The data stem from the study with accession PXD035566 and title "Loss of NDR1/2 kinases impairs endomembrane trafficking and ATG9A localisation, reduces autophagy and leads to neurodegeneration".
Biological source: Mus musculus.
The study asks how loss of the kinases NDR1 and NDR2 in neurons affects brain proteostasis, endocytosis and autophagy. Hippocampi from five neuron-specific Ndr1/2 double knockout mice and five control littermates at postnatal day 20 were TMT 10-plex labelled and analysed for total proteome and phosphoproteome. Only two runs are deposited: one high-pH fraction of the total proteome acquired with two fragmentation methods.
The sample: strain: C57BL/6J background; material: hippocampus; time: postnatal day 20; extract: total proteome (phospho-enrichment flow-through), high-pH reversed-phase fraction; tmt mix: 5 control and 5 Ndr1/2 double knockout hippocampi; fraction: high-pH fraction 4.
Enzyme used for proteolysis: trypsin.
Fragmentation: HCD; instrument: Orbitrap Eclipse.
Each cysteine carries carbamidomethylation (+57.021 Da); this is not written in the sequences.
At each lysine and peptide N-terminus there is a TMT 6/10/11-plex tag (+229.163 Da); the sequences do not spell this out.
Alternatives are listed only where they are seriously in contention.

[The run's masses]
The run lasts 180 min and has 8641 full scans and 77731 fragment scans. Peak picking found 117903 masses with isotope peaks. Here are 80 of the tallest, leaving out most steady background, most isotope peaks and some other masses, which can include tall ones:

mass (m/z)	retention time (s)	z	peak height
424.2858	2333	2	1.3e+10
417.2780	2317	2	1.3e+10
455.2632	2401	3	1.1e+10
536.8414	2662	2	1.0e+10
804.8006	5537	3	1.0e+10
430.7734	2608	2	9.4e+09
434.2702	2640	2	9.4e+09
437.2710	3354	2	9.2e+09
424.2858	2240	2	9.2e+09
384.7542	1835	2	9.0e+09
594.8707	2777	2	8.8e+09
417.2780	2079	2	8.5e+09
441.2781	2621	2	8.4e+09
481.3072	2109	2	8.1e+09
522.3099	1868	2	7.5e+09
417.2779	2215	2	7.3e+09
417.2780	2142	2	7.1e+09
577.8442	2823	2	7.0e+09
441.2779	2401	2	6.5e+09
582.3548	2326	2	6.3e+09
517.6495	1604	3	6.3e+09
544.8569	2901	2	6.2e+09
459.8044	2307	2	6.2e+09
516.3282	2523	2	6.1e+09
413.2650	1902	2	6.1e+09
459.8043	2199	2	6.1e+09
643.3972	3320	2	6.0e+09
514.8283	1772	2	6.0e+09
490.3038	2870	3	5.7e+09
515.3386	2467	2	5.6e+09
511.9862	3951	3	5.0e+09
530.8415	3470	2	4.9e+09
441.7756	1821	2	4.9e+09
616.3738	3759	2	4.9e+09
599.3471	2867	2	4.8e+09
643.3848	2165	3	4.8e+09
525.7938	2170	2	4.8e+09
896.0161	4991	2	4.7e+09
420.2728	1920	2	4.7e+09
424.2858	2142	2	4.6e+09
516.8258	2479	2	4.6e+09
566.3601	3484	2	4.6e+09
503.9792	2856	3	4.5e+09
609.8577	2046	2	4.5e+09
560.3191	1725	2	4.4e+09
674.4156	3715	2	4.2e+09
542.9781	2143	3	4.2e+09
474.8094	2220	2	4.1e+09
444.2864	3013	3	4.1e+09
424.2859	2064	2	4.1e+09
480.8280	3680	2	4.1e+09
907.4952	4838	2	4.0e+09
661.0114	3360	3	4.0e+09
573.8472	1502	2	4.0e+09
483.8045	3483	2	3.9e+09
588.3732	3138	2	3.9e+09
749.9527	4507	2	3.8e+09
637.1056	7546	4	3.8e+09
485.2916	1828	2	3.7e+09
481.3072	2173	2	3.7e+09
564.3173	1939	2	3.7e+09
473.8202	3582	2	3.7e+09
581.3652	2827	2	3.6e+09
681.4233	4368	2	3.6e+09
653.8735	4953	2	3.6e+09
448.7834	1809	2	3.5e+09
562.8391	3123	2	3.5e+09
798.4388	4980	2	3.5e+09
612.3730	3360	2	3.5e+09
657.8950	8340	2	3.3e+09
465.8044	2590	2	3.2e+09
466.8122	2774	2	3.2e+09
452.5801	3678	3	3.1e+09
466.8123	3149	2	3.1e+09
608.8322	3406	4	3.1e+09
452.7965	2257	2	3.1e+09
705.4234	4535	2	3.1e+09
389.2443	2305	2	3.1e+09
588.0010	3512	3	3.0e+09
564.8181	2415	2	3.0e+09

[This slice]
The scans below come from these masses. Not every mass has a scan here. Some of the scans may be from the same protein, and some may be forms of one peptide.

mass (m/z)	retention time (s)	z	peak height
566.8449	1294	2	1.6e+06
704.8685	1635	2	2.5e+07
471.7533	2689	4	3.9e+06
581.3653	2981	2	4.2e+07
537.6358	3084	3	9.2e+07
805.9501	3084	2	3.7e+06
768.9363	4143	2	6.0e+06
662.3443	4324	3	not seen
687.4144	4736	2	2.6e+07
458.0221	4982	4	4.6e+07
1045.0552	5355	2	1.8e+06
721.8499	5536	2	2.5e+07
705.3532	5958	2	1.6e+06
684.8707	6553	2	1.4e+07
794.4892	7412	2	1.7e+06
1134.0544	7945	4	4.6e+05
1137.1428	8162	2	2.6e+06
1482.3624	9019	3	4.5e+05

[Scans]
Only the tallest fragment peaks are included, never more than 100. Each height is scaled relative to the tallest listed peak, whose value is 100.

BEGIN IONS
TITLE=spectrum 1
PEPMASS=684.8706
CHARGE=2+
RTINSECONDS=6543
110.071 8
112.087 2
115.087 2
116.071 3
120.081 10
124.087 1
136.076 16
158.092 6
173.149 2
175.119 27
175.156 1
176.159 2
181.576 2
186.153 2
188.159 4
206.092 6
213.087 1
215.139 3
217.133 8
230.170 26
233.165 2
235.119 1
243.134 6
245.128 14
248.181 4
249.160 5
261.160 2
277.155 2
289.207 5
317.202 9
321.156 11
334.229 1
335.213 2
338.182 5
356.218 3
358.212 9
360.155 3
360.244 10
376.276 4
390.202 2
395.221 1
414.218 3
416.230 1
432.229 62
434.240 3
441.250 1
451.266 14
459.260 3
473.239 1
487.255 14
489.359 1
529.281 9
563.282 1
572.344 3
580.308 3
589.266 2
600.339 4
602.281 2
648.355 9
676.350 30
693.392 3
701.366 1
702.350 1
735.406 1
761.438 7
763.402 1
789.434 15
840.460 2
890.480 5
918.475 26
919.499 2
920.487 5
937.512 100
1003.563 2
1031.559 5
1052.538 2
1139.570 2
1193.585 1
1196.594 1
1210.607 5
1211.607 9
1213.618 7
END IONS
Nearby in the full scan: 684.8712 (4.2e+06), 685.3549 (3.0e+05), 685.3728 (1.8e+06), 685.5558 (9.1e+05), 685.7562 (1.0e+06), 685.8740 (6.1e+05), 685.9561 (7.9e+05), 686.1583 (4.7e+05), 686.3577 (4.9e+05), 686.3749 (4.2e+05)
Peptide call: SDPFLELYR
Estimated confidence: near certain, 99%
Source protein: Copine-7 (Cpne7, Q0VE82)
Peak labels:
- 112.087: immonium R-NH3
- 120.081: immonium F
- 136.076: immonium Y
- 158.092: y1-NH3
- 175.119: y1
- 213.087: int(DP)
- 215.139: int(LE-CO)
- 217.133: int(PF-CO)
- 230.170: cleaved tag
- 233.165: int(FL-CO)
- 243.134: int(LE)
- 245.128: int(PF)
- 249.160: int(LY-CO)
- 261.160: int(FL)
- 277.155: int(LY)
- 289.207: a1
- 317.202: b1
- 321.156: y2-NH3
- 338.182: y2
- 356.218: int(LEL)
- 358.212: int(PFL)
- 360.155: int(DPF)
- 390.202: int(FLE)
- 414.218: b2-H2O
- 432.229: b2
- 434.240: y3-NH3
- 451.266: y3
- 473.239: int(DPFL)
- 487.255: int(PFLE)
- 529.281: b3
- 563.282: y4-NH3
- 580.308: y4
- 600.339: int(PFLEL)
- 648.355: a4
- 676.350: b4
- 693.392: y5
- 761.438: a5
- 763.402: int(PFLELY)
- 789.434: b5
- 840.460: y6
- 890.480: a6
- 918.475: b6
- 919.499: y7-H2O
- 920.487: y7-NH3
- 937.512: y7
- 1003.563: a7
- 1031.559: b7
- 1052.538: y8

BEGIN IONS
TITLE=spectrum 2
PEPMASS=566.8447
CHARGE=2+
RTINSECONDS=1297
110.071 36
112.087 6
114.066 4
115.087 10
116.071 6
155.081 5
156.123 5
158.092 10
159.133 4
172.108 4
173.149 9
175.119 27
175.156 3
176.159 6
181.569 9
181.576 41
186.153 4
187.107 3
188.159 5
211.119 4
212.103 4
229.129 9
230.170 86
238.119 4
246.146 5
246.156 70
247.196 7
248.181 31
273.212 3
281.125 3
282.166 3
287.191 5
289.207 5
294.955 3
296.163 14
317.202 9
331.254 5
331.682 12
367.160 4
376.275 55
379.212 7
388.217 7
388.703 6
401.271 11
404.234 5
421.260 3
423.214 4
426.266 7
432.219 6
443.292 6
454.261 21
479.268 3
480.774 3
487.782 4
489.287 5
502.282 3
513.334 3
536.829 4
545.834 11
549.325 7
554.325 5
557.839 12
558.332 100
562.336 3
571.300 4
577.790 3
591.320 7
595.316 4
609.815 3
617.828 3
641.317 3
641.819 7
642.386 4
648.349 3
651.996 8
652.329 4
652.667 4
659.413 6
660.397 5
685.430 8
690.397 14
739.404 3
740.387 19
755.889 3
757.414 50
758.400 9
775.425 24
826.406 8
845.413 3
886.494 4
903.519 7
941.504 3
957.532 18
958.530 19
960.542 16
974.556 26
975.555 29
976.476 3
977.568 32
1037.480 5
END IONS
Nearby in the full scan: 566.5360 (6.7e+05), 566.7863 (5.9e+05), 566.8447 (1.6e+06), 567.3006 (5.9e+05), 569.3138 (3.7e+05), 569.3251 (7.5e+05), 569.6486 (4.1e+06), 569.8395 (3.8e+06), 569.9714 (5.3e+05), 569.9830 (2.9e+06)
Peptide call: GRGAADK
Estimated confidence: long shot, 25%
Other contenders: anything else [likely, 75%]
Source protein: BRI3-binding protein (Bri3bp, Q8BXV2), if the peptide is right
Peak labels:
- 112.087: immonium R-NH3
- 230.170: cleaved tag
- 287.191: b1
- 376.275: y1
- 379.212: b6²⁺
- 426.266: b2-NH3
- 443.292: b2
- 554.325: b4-NH3
- 557.839: precursor-H2O²⁺
- 558.332: precursor-NH3²⁺
- 562.336: y3
- 642.386: b5
- 690.397: y5
- 739.404: b6-H2O
- 740.387: b6-NH3
- 757.414: b6

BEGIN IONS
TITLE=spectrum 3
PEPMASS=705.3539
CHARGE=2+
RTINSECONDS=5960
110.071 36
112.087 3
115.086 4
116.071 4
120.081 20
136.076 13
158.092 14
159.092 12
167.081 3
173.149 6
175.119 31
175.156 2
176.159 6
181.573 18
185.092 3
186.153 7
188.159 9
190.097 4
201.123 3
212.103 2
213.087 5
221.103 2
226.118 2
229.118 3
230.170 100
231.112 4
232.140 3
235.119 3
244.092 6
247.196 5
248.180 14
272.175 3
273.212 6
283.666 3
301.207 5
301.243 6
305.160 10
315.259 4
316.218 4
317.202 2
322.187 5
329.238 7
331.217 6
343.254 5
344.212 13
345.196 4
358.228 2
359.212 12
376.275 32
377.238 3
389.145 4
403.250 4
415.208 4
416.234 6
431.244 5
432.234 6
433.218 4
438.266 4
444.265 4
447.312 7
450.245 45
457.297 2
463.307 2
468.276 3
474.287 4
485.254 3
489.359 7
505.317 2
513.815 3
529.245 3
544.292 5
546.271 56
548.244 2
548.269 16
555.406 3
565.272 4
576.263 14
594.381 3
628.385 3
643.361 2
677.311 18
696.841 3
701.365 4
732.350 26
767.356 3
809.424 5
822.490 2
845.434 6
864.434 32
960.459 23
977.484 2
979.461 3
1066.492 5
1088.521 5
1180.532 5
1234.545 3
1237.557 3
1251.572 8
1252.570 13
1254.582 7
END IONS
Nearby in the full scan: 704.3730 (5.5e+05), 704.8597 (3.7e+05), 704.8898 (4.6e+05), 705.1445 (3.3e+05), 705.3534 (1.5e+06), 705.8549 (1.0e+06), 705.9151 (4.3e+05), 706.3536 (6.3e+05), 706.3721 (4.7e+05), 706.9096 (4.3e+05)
Peptide call: NSDWIDQFR
Estimated confidence: near certain, 99%
Source protein: C-Jun-amino-terminal kinase-interacting protein 1 (Mapk8ip1, Q9WVI9)
Peak labels:
- 112.087: immonium R-NH3
- 120.081: immonium F
- 158.092: y1-NH3
- 159.092: immonium W
- 175.119: y1
- 230.170: cleaved tag
- 305.160: y2-NH3
- 316.218: a1
- 322.187: y2
- 344.212: b1
- 389.145: int(SDW)
- 403.250: a2
- 431.244: b2
- 432.234: y3-H2O
- 433.218: y3-NH3
- 450.245: y3
- 529.245: b3-NH3
- 546.271: b3
- 548.244: y4-NH3
- 565.272: y4
- 696.841: precursor-NH3²⁺
- 732.350: b4
- 845.434: b5
- 864.434: y6
- 960.459: b6
- 979.461: y7
- 1066.492: y8
- 1088.521: b7

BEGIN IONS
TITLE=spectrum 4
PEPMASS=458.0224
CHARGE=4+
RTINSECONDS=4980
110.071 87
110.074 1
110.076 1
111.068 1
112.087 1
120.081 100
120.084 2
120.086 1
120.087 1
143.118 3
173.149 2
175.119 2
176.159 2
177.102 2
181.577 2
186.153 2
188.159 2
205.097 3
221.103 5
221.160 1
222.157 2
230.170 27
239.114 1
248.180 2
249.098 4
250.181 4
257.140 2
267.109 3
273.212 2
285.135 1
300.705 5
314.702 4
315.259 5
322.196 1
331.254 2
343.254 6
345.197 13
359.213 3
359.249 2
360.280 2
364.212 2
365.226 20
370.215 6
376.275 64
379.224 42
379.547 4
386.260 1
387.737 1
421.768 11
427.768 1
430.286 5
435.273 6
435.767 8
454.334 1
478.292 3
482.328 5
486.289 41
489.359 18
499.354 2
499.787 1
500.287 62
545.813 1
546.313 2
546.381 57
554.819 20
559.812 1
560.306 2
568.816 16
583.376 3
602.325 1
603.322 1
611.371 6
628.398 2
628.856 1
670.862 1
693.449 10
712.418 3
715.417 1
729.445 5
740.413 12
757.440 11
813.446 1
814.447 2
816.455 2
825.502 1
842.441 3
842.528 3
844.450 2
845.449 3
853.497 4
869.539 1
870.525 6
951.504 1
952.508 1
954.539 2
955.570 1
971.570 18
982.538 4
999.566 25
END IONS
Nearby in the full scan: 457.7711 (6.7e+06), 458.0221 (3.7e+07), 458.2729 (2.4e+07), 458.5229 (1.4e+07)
Peptide call: IREEIEHFGIK
Estimated confidence: near certain, 99%
Source protein: Septin-4 (Septin4, P28661)
Peak labels:
- 110.071: immonium H
- 112.087: immonium R-NH3
- 120.081: immonium F
- 177.102: int(FG-CO)
- 205.097: int(FG)
- 230.170: cleaved tag
- 239.114: int(EH-CO)
- 249.098: int(EH-H2O)
- 250.181: b2²⁺
- 257.140: int(HF-CO)
- 267.109: int(EH)
- 285.135: int(HF)
- 314.702: b3²⁺
- 315.259: a1
- 343.254: b1
- 359.249: y1-NH3
- 370.215: b4-H2O²⁺
- 376.275: y1
- 379.224: b4²⁺
- 379.547: b7³⁺
- 435.767: b5²⁺
- 482.328: b2-NH3
- 489.359: y2
- 499.354: b2
- 500.287: b6²⁺
- 546.381: y3
- 559.812: b7-H2O²⁺
- 560.306: b7-NH3²⁺
- 568.816: b7²⁺
- 611.371: b3-NH3
- 628.398: b3
- 670.862: b9²⁺
- 693.449: y4
- 729.445: a4
- 740.413: b4-NH3
- 757.440: b4
- 842.528: a5
- 853.497: b5-NH3
- 870.525: b5
- 971.570: a6
- 982.538: b6-NH3
- 999.566: b6

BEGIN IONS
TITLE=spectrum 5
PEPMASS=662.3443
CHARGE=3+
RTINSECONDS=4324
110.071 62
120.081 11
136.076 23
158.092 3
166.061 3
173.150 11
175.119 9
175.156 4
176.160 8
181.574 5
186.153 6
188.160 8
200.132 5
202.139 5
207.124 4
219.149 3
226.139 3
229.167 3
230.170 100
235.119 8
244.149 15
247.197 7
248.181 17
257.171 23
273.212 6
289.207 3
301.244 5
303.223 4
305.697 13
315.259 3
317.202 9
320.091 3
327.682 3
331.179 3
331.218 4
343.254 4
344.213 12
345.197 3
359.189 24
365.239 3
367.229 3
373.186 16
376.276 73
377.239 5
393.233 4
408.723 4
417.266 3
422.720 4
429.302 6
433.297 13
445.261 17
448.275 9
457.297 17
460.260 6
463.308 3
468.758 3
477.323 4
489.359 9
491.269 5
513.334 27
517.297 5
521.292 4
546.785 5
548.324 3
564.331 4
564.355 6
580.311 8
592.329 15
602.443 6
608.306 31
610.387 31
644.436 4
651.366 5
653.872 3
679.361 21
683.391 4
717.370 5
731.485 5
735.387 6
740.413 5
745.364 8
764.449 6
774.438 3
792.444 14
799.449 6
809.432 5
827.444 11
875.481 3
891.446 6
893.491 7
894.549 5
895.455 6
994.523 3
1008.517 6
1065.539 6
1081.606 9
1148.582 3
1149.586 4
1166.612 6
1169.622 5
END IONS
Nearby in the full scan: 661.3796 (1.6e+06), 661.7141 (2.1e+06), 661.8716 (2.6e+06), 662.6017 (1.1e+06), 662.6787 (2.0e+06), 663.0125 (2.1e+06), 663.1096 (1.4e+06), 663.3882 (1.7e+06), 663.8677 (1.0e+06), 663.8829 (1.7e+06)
Peptide call: FACHVFVSEDSTK
Estimated confidence: near certain, 99%
Source protein: C-Jun-amino-terminal kinase-interacting protein 1 (Mapk8ip1, Q9WVI9)
Peak labels:
- 110.071: immonium H
- 120.081: immonium F
- 230.170: cleaved tag
- 373.186: b4²⁺
- 376.276: y1
- 377.239: b1
- 422.720: b5²⁺
- 448.275: b2
- 477.323: y2
- 564.355: y3
- 580.311: a3
- 608.306: b3
- 717.370: a4
- 745.364: b4
- 895.455: y6
- 994.523: y7
Probable second peptide in the scan: NIPEGSHQYELLK [z=3] - b2 457.297, y2 489.359, y3 602.443, b4 683.391, y4 731.485, b5 740.413, b6 827.444, y5 894.549

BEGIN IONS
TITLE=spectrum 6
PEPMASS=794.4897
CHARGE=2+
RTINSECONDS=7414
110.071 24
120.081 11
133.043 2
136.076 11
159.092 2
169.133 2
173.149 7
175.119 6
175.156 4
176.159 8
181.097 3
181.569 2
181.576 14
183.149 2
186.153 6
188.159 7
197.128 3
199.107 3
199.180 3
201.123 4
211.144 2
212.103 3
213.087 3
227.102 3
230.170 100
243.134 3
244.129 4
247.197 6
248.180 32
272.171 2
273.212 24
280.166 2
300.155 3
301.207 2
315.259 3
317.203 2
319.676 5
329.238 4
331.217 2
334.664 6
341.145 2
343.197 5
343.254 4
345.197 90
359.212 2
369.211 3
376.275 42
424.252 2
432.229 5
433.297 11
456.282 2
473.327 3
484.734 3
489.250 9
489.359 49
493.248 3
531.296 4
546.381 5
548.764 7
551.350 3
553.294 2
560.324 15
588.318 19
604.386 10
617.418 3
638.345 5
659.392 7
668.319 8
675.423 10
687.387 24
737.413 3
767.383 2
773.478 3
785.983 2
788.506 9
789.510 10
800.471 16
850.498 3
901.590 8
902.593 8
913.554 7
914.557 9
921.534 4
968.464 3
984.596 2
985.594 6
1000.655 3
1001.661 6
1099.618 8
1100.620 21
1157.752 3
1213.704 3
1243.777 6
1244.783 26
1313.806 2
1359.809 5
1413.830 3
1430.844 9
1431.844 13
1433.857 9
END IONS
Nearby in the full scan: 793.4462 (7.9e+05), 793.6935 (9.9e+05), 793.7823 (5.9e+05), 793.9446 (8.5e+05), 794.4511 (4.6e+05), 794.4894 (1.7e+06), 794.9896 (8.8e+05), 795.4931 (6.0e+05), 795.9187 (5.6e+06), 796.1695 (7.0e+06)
Peptide call: N[+0.9840]SGVVILADLK
Estimated confidence: near certain, 99%
Source protein: Copine-7 (Cpne7, Q0VE82)
Peak labels:
- 230.170: cleaved tag
- 244.129: int(SGV)
- 300.155: int(LAD)
- 317.203: a1
- 343.197: int(SGVV)
- 345.197: b1
- 376.275: y1
- 432.229: b2
- 489.250: b3
- 489.359: y2
- 560.324: a4
- 588.318: b4
- 604.386: y3
- 659.392: a5
- 675.423: y4
- 687.387: b5
- 785.983: precursor-NH3²⁺
- 788.506: y5
- 800.471: b6
- 901.590: y6
- 902.593: y6 isotope
- 913.554: b7
- 984.596: b8
- 1000.655: y7
- 1099.618: b9
- 1243.777: y10

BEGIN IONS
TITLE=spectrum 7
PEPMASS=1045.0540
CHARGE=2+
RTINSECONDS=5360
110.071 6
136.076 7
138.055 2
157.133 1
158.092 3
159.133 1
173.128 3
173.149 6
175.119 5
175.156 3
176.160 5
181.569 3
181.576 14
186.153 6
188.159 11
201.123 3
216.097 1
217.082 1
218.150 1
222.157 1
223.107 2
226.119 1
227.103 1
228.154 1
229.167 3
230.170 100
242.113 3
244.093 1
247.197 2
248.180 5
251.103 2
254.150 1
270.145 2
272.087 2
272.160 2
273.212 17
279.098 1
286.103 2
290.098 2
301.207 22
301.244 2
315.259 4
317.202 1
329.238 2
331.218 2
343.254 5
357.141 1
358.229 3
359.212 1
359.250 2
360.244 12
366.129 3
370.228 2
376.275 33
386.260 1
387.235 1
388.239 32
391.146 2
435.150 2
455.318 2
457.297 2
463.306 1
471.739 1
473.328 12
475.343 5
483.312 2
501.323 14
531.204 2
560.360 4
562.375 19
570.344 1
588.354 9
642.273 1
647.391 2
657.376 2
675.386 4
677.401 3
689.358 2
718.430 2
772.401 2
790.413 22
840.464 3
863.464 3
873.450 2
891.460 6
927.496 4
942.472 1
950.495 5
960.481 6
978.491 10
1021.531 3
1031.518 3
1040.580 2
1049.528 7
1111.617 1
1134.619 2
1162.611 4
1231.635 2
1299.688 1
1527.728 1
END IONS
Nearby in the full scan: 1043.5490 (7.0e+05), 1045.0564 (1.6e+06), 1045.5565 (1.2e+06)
Peptide call: ASLSSDTSALSYDSVK
Estimated confidence: near certain, 99%
Source protein: C-Jun-amino-terminal kinase-interacting protein 1 (Mapk8ip1, Q9WVI9)
Peak labels:
- 136.076: immonium Y
- 173.128: int(SL-CO)
- 201.123: int(SL)
- 217.082: int(DT)
- 223.107: int(SY-CO)
- 230.170: cleaved tag
- 251.103: int(SY)
- 254.150: int(SAL-H2O)
- 272.087: int(SSD-H2O)
- 272.160: int(SAL)
- 273.212: a1
- 279.098: int(YD)
- 290.098: int(SSD)
- 301.207: b1
- 359.250: y1-NH3
- 360.244: a2
- 366.129: int(SYD)
- 370.228: b2-H2O
- 376.275: y1
- 388.239: b2
- 391.146: int(SSDT)
- 473.328: a3
- 475.343: y2
- 483.312: b3-H2O
- 501.323: b3
- 560.360: a4
- 562.375: y3
- 570.344: b4-H2O
- 588.354: b4
- 647.391: a5
- 657.376: b5-H2O
- 675.386: b5
- 677.401: y4
- 772.401: b6-H2O
- 790.413: b6
- 840.464: y5
- 863.464: a7
- 873.450: b7-H2O
- 891.460: b7
- 927.496: y6
- 950.495: a8
- 960.481: b8-H2O
- 978.491: b8
- 1021.531: a9
- 1031.518: b9-H2O
- 1040.580: y7
- 1049.528: b9
- 1111.617: y8
- 1134.619: a10
- 1162.611: b10
- 1231.635: b11-H2O
- 1299.688: y10
- 1527.728: b13

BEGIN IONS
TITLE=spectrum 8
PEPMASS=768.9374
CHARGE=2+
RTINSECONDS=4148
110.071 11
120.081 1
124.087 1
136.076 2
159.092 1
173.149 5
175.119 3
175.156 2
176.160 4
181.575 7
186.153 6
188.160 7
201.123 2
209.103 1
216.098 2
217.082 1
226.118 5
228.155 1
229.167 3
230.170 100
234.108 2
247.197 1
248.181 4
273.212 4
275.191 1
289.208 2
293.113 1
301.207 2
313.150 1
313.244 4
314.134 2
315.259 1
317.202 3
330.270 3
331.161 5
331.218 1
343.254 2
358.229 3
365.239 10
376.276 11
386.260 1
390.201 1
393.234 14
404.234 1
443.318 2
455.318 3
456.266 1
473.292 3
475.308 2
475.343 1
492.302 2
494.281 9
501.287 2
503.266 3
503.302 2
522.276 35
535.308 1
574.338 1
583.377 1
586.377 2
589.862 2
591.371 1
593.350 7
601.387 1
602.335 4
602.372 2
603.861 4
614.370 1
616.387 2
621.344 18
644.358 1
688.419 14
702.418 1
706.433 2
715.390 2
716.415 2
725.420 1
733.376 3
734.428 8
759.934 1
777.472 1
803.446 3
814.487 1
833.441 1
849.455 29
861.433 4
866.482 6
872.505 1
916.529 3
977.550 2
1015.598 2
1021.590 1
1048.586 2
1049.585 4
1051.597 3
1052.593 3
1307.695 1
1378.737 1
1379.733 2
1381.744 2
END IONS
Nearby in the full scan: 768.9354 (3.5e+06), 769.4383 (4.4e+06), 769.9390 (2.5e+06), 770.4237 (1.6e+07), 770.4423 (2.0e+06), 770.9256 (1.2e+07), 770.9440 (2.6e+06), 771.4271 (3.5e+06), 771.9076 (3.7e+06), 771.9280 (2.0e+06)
Peptide call: YEVLSNPEK
Estimated confidence: near certain, 99%
Source protein: DnaJ homolog subfamily A member 2 (Dnaja2, Q9QYJ0)
Peak labels:
- 136.076: immonium Y
- 230.170: cleaved tag
- 365.239: a1
- 376.276: y1
- 393.234: b1
- 494.281: a2
- 522.276: b2
- 593.350: a3
- 602.372: y3
- 621.344: b3
- 706.433: a4
- 716.415: y4
- 734.428: b4
- 759.934: precursor-H2O²⁺
- 803.446: y5
- 916.529: y6
- 1015.598: y7

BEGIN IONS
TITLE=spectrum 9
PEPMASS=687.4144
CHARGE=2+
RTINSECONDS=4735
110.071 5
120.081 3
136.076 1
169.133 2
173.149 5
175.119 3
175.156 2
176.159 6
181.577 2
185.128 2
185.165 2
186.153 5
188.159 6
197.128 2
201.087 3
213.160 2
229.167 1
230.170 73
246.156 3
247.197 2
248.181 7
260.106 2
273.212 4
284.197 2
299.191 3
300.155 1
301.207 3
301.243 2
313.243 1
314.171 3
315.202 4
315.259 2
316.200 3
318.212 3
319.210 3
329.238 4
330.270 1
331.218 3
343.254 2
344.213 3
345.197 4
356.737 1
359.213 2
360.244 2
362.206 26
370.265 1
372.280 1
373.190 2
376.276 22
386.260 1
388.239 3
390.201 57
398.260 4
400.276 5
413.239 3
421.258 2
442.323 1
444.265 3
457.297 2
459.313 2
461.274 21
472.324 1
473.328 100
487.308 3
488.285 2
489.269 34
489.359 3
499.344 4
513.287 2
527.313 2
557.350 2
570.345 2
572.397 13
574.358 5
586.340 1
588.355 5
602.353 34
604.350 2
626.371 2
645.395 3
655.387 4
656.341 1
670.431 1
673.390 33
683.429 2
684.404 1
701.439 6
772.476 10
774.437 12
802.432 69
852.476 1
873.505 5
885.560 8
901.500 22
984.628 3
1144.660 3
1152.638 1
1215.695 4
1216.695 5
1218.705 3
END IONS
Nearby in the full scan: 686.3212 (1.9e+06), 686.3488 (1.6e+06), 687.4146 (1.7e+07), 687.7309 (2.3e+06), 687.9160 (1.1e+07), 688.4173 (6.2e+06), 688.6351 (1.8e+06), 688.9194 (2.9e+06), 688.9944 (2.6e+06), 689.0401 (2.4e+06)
Peptide call: CVLAEVPK
Estimated confidence: near certain, 99%
Source protein: Copine-7 (Cpne7, Q0VE82)
Peak labels:
- 169.133: int(VP-CO)
- 185.128: int(LA)
- 185.165: int(VL-CO)
- 197.128: int(VP)
- 201.087: int(AE)
- 213.160: int(VL)
- 230.170: cleaved tag
- 284.197: int(VLA)
- 300.155: int(AEV)
- 314.171: int(LAE)
- 362.206: a1
- 376.276: y1
- 390.201: b1
- 413.239: int(VLAE)
- 461.274: a2
- 473.328: y2
- 489.269: b2
- 572.397: y3
- 574.358: a3
- 602.353: b3
- 645.395: a4
- 673.390: b4
- 683.429: y4-H2O
- 701.439: y4
- 772.476: y5
- 774.437: a5
- 802.432: b5
- 873.505: a6
- 885.560: y6
- 901.500: b6
- 984.628: y7

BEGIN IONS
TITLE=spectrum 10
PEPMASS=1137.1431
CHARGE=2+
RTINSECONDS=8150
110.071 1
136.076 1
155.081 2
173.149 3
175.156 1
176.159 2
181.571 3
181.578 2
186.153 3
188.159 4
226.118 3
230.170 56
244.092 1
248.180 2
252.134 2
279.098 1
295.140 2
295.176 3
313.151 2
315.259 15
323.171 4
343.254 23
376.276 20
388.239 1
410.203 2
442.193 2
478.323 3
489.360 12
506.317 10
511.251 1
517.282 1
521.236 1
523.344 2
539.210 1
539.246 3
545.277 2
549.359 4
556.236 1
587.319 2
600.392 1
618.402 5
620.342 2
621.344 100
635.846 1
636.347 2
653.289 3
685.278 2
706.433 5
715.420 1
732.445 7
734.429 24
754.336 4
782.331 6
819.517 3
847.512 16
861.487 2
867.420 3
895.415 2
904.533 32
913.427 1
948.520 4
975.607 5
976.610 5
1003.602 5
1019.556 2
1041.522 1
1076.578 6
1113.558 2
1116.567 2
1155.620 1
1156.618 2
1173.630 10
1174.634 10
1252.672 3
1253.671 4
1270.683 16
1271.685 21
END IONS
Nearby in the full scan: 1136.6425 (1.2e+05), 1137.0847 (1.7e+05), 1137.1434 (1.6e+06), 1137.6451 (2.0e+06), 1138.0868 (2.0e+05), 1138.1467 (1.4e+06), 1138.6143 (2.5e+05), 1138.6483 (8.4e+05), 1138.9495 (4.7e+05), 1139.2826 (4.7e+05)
Peptide call: LYDILGVPPGASENELK
Estimated confidence: near certain, 99%
Source protein: DnaJ homolog subfamily A member 2 (Dnaja2, Q9QYJ0)
Peak labels:
- 136.076: immonium Y
- 155.081: int(PG)
- 226.118: int(PGA)
- 230.170: cleaved tag
- 244.092: int(EN)
- 252.134: int(PPG)
- 279.098: int(YD)
- 313.151: int(PGAS)
- 315.259: a1
- 323.171: int(PPGA)
- 343.254: b1
- 376.276: y1
- 410.203: int(PPGAS)
- 442.193: int(PGASE)
- 478.323: a2
- 489.360: y2
- 506.317: b2
- 539.246: int(PPGASE)
- 556.236: int(PGASEN)
- 587.319: y9²⁺
- 600.392: y3-H2O
- 618.402: y3
- 621.344: b3
- 635.846: y10²⁺
- 706.433: a4
- 715.420: y4-NH3
- 732.445: y4
- 734.429: b4
- 819.517: a5
- 847.512: b5
- 861.487: y5
- 904.533: b6
- 948.520: y6
- 975.607: a7
- 976.610: a7 isotope
- 1003.602: b7
- 1019.556: y7
- 1076.578: y8
- 1155.620: y9-H2O
- 1156.618: y9-H2O isotope
- 1173.630: y9
- 1174.634: y9 isotope
- 1252.672: y10-H2O
- 1253.671: y10-H2O isotope
- 1270.683: y10
- 1271.685: y10 isotope

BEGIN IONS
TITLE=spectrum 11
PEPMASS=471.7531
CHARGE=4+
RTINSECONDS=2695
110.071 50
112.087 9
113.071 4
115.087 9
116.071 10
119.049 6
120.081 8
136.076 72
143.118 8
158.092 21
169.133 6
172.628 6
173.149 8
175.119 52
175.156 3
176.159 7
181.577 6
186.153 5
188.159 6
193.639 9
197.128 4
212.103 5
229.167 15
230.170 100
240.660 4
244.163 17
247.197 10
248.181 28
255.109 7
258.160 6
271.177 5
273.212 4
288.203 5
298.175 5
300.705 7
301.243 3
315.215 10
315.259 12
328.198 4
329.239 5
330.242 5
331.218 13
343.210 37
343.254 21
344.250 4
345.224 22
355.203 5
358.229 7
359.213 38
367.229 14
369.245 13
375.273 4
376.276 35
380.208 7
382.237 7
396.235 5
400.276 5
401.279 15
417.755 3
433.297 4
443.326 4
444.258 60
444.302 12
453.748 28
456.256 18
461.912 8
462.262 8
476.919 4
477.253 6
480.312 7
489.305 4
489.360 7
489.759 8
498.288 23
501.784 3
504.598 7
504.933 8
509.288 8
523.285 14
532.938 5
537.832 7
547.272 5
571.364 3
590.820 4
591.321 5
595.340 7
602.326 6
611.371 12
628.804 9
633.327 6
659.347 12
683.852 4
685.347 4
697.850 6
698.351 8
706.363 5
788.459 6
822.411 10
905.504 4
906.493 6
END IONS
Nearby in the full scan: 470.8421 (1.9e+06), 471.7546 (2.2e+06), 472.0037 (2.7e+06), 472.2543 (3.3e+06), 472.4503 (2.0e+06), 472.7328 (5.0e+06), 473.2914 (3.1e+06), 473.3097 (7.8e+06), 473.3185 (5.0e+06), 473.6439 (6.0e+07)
Peptide call: RELYDRYGEQGLR
Estimated confidence: near certain, 99%
Source protein: DnaJ homolog subfamily A member 2 (Dnaja2, Q9QYJ0)
Peak labels:
- 112.087: immonium R-NH3
- 136.076: immonium Y
- 158.092: y1-NH3
- 175.119: y1
- 193.639: b1²⁺
- 230.170: cleaved tag
- 258.160: b2²⁺
- 271.177: y2-NH3
- 288.203: y2
- 328.198: y3-NH3
- 345.224: y3
- 396.235: b4²⁺
- 453.748: b5²⁺
- 456.256: y4-NH3
- 489.759: y8²⁺
- 498.288: b2-NH3
- 523.285: b6-NH3²⁺
- 532.938: b11³⁺
- 547.272: y9²⁺
- 602.326: y5
- 611.371: b3-NH3
- 628.804: y10²⁺
- 633.327: b8-NH3²⁺
- 659.347: y6
- 685.347: y11²⁺
- 697.850: b9-NH3²⁺
- 698.351: b9-NH3²⁺ isotope
- 706.363: b9²⁺
- 822.411: y7
- 906.493: b5

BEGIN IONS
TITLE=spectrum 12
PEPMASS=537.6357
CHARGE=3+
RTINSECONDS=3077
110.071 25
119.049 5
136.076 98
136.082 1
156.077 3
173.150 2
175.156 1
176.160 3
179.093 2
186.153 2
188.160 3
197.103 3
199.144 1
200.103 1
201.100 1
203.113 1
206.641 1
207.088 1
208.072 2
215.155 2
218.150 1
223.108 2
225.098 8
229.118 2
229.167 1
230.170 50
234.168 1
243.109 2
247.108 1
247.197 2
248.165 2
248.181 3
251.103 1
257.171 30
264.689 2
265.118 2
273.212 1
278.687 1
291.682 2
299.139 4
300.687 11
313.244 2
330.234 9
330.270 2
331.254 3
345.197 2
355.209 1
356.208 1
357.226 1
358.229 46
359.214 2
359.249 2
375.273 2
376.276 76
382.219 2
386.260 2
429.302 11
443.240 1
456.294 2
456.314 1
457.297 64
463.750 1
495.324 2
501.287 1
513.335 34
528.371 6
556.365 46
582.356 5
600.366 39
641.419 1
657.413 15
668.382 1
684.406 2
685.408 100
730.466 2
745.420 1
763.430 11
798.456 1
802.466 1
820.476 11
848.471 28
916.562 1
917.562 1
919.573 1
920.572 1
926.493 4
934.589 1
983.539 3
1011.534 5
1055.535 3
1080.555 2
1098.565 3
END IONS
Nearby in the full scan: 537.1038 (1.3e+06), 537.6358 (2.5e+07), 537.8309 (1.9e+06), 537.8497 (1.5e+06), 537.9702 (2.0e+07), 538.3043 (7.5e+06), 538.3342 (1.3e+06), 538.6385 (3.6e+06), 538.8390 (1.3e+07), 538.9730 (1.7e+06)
Peptide call: QVVEYYSHK
Estimated confidence: near certain, 99%
Source protein: Copine-7 (Cpne7, Q0VE82)
Peak labels:
- 110.071: immonium H
- 136.076: immonium Y
- 197.103: int(SH-CO)
- 199.144: int(VV)
- 207.088: int(SH-H2O)
- 223.108: int(YS-CO)
- 225.098: int(SH)
- 229.118: int(VE)
- 230.170: cleaved tag
- 251.103: int(YS)
- 257.171: y2²⁺
- 291.682: y3-H2O²⁺
- 300.687: y3²⁺
- 330.234: a1
- 358.229: b1
- 359.249: y1-NH3
- 376.276: y1
- 382.219: y4²⁺
- 429.302: a2
- 457.297: b2
- 463.750: y5²⁺
- 495.324: y2-H2O
- 513.335: y2
- 528.371: a3
- 556.365: b3
- 582.356: y3-H2O
- 600.366: y3
- 657.413: a4
- 668.382: b4-NH3
- 685.408: b4
- 745.420: y4-H2O
- 763.430: y4
- 820.476: a5
- 848.471: b5
- 926.493: y5
- 983.539: a6
- 1011.534: b6
- 1055.535: y6
- 1080.555: b7-H2O
- 1098.565: b7

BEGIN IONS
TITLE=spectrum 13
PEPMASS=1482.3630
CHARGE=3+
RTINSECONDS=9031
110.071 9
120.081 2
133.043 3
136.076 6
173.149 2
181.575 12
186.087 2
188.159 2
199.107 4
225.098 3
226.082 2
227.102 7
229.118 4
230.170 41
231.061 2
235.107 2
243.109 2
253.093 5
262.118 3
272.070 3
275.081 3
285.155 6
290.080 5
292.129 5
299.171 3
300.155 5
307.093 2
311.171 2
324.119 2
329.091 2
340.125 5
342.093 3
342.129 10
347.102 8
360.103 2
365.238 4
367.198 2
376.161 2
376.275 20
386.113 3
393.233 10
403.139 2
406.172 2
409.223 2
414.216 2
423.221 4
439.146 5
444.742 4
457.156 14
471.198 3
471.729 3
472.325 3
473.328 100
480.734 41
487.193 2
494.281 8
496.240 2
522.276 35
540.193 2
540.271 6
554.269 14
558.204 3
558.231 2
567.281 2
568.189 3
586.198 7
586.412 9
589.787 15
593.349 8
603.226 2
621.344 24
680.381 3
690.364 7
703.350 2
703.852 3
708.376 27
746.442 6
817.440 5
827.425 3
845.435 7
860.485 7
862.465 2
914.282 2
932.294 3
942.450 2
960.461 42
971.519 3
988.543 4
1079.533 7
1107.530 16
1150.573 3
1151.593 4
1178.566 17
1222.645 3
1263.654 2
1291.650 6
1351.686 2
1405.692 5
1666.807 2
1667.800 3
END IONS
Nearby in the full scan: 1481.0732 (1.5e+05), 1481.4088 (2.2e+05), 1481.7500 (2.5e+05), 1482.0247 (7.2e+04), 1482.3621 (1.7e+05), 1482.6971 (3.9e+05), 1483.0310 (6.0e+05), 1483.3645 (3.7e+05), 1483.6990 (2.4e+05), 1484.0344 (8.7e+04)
Peptide call: YEVSHDFAINFNPEDDECEGIQGVVEAYQNCLPK
Estimated confidence: near certain, 99%
Source protein: Copine-7 (Cpne7, Q0VE82)
Peak labels:
- 110.071: immonium H
- 120.081: immonium F
- 133.043: immonium C(cam)
- 136.076: immonium Y
- 186.087: int(QG)
- 199.107: int(PE-CO)
- 225.098: int(SH)
- 227.102: int(PE)
- 229.118: int(EV)
- 230.170: cleaved tag
- 231.061: int(DD)
- 235.107: int(AY)
- 243.109: int(QN)
- 253.093: int(HD)
- 262.118: int(NF)
- 272.070: int(EC-H2O)
- 275.081: int(NC)
- 285.155: int(QGV)
- 290.080: int(EC)
- 292.129: int(YQ)
- 299.171: int(AIN)
- 300.155: int(EGI)
- 324.119: int(PED-H2O)
- 329.091: int(CEG-H2O)
- 340.125: int(SHD)
- 342.093: int(EDD-H2O)
- 342.129: int(PED)
- 347.102: int(CEG)
- 360.103: int(EDD)
- 365.238: a1
- 376.161: int(NFN)
- 376.275: y1
- 393.233: b1
- 403.139: int(QNC)
- 406.172: int(YQN)
- 414.216: b5-H2O²⁺
- 423.221: b5²⁺
- 457.156: int(PEDD)
- 471.198: int(HDFA)
- 471.729: b6-H2O²⁺
- 473.328: y2
- 480.734: b6²⁺
- 487.193: int(SHDF)
- 494.281: a2
- 522.276: b2
- 554.269: b7²⁺
- 586.198: int(PEDDE)
- 586.412: y3
- 589.787: b8²⁺
- 593.349: a3
- 621.344: b3
- 680.381: a4
- 690.364: b4-H2O
- 703.350: b10²⁺
- 708.376: b4
- 746.442: y4
- 817.440: a5
- 827.425: b5-H2O
- 845.435: b5
- 860.485: y5
- 942.450: b6-H2O
- 960.461: b6
- 971.519: y6-NH3
- 988.543: y6
- 1079.533: a7
- 1107.530: b7
- 1150.573: a8
- 1178.566: b8
- 1222.645: y8
- 1263.654: a9
- 1291.650: b9
- 1351.686: y9
- 1405.692: b10
- 1666.807: b12
- 1667.800: b12 isotope

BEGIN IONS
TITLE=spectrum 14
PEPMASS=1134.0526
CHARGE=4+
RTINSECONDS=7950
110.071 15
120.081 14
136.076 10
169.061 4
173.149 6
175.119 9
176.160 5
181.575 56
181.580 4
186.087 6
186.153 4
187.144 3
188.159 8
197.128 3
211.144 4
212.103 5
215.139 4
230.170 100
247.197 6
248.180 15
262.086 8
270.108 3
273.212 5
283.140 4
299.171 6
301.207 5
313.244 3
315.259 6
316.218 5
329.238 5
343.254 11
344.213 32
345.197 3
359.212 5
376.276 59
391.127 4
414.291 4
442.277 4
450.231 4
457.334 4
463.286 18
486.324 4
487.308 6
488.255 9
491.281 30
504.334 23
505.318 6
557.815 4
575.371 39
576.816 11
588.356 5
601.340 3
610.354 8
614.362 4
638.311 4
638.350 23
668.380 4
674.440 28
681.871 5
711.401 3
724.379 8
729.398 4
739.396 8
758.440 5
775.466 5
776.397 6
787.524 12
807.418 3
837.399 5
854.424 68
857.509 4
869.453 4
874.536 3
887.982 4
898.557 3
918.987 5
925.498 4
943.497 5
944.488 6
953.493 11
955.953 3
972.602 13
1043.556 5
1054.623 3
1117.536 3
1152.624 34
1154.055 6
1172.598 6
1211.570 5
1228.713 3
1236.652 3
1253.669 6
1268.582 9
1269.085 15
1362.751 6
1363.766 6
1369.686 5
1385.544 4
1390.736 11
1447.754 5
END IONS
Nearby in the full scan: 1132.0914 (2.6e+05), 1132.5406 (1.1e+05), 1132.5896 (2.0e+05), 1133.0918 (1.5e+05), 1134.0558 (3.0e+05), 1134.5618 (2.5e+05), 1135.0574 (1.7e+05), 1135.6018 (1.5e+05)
Peptide call: LRFEVYDTHGPSGLTCQDDDFLGGM[+15.9949]ECTLGQIVAQK via the M+1 peak
Estimated confidence: likely, 80%
Other contenders: LRFEVYDTHGPSGLTCQ[+0.9840]DDDFLGGM[+15.9949]ECTLGQIVAQK [long shot, 10%]
The 1 Da shift has two readings: isotope or deamidation.
Source protein: Copine-7 (Cpne7, Q0VE82)
Peak labels, assuming the first:
- 110.071: immonium H
- 120.081: immonium F
- 136.076: immonium Y
- 230.170: cleaved tag
- 262.086: int(GGM[+15.9949])
- 299.171: int(LGQ)
- 315.259: a1
- 343.254: b1
- 376.276: y1
- 391.127: int(ECT)
- 486.324: y2-H2O
- 487.308: y2-NH3
- 504.334: y2
- 575.371: y3
- 576.816: b7²⁺
- 674.440: y4
- 724.379: b10²⁺
- 729.398: y11-H2O²⁺
- 758.440: b4-NH3
- 775.466: b4
- 787.524: y5
- 807.418: b12-H2O²⁺
- 857.509: b5-NH3
- 874.536: b5
- 898.557: y6-NH3
- 925.498: y15²⁺
- 972.602: y7
- 1152.624: b7
- 1236.652: b8-NH3
- 1253.669: b8
- 1268.582: b20²⁺
- 1269.085: b20²⁺ isotope
- 1390.736: b9
- 1447.754: b10

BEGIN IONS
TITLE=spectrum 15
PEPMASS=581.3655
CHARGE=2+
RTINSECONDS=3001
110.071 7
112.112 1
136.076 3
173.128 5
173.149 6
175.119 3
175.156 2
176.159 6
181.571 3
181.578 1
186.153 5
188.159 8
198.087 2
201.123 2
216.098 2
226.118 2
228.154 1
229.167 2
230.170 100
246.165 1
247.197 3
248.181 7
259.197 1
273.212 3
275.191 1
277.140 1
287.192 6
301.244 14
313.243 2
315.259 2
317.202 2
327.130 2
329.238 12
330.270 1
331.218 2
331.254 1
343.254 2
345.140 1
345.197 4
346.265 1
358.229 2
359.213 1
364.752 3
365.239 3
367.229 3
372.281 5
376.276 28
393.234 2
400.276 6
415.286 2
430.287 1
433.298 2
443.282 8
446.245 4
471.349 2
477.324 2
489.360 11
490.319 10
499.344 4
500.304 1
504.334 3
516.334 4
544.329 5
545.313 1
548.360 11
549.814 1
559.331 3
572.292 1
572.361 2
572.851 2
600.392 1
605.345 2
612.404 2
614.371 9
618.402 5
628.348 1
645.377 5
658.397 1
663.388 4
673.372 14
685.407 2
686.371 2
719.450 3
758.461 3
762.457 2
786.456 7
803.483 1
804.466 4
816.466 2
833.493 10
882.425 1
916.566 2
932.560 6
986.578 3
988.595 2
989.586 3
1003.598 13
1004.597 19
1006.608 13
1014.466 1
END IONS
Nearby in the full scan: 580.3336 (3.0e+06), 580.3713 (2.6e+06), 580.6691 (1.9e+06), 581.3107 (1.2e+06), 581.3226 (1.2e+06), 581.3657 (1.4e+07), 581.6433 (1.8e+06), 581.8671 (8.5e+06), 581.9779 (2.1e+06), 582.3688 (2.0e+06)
Peptide call: VASGELK
Estimated confidence: very likely, 95%
Source protein: Histone deacetylase (Hdac9, A0A1B0GSQ5)
Peak labels:
- 198.087: int(ASG-H2O)
- 216.098: int(ASG)
- 230.170: cleaved tag
- 301.244: a1
- 329.238: b1
- 345.140: int(ASGE)
- 372.281: a2
- 376.276: y1
- 400.276: b2
- 471.349: y2-H2O
- 489.360: y2
- 516.334: a4
- 544.329: b4
- 572.361: precursor-H2O²⁺
- 572.851: precursor-NH3²⁺
- 600.392: y3-H2O
- 618.402: y3
- 645.377: a5
- 658.397: y4-NH3
- 673.372: b5
- 758.461: a6
- 762.457: y5
- 786.456: b6
- 816.466: y6-NH3
- 833.493: y6

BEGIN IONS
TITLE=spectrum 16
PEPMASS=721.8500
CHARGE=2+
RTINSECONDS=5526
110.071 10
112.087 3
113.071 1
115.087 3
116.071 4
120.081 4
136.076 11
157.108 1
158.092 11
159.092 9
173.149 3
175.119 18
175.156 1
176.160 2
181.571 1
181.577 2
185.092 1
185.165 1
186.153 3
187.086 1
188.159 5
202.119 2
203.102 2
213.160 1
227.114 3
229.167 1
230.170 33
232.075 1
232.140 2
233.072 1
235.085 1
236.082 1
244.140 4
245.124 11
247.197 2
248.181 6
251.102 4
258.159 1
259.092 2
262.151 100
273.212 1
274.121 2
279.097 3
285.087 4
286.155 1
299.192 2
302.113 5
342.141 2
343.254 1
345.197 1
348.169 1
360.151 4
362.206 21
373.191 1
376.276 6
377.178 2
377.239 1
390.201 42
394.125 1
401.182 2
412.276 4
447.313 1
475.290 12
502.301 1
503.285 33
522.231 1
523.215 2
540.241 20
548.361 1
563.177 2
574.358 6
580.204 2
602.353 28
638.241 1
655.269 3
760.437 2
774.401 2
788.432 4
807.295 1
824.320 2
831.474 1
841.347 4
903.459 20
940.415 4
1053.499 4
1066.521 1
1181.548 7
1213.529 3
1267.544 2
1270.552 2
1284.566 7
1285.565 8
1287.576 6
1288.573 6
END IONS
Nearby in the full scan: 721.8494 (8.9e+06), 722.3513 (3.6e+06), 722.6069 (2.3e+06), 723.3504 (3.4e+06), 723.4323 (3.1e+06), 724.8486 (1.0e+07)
Peptide call: CLVWDYDSR
Estimated confidence: near certain, 99%
Source protein: Copine-7 (Cpne7, Q0VE82)
Peak labels:
- 112.087: immonium R-NH3
- 136.076: immonium Y
- 157.108: y1-H2O
- 158.092: y1-NH3
- 159.092: immonium W
- 175.119: y1
- 185.165: int(LV-CO)
- 213.160: int(LV)
- 230.170: cleaved tag
- 244.140: y2-H2O
- 245.124: y2-NH3
- 251.102: int(DY-CO)
- 258.159: int(VW-CO)
- 262.151: y2
- 279.097: int(DY)
- 286.155: int(VW)
- 302.113: int(WD)
- 360.151: y3-NH3
- 362.206: a1
- 377.178: y3
- 390.201: b1
- 394.125: int(DYD)
- 401.182: int(VWD)
- 475.290: a2
- 503.285: b2
- 522.231: y4-H2O
- 523.215: y4-NH3
- 540.241: y4
- 574.358: a3
- 580.204: int(WDYD)
- 602.353: b3
- 638.241: y5-NH3
- 655.269: y5
- 760.437: a4
- 788.432: b4
- 824.320: y6-NH3
- 841.347: y6
- 903.459: b5
- 940.415: y7
- 1053.499: y8
- 1066.521: b6
- 1181.548: b7

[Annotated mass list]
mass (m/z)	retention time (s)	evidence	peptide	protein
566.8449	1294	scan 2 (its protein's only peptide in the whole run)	GRGAADK (only a guess)	Bri3bp, if the peptide is right (rests on one peptide)
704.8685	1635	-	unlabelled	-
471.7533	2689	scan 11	RELYDRYGEQGLR	Dnaja2
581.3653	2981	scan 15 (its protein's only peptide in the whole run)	VASGELK	Hdac9 (rests on one peptide)
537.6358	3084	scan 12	QVVEYYSHK	Cpne7
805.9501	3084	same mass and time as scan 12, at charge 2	QVVEYYSHK	Cpne7
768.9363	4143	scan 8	YEVLSNPEK	Dnaja2
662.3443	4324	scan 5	FACHVFVSEDSTK	Mapk8ip1
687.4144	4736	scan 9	CVLAEVPK	Cpne7
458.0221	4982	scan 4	IREEIEHFGIK	Septin4
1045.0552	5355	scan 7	ASLSSDTSALSYDSVK	Mapk8ip1
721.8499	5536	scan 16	CLVWDYDSR	Cpne7
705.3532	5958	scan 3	NSDWIDQFR	Mapk8ip1
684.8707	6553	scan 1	SDPFLELYR	Cpne7
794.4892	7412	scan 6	N[+0.9840]SGVVILADLK	Cpne7
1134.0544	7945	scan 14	LRFEVYDTHGPSGLTCQDDDFLGGM[+15.9949]ECTLGQIVAQK via the M+1 peak (uncertain)	Cpne7
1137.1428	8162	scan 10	LYDILGVPPGASENELK	Dnaja2
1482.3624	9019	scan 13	YEVSHDFAINFNPEDDECEGIQGVVEAYQNCLPK	Cpne7

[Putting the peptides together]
- Scans 1, 6, 9, 12, 13, 14 and 16: 7 peptides of Copine-7 (Cpne7, Q0VE82). These scans cover residues 87-122, 173-181, 226-234, 278-288, 370-403 and 521-537 of its 557 residues.
- Scans 3, 5 and 7: 3 peptides of C-Jun-amino-terminal kinase-interacting protein 1 (Mapk8ip1, Q9WVI9). These scans cover residues 361-376, 556-564 and 665-677 of its 707 residues.
- Scans 8, 10 and 11: 3 peptides of DnaJ homolog subfamily A member 2 (Dnaja2, Q9QYJ0). These scans cover residues 9-25 and 54-75 of its 412 residues.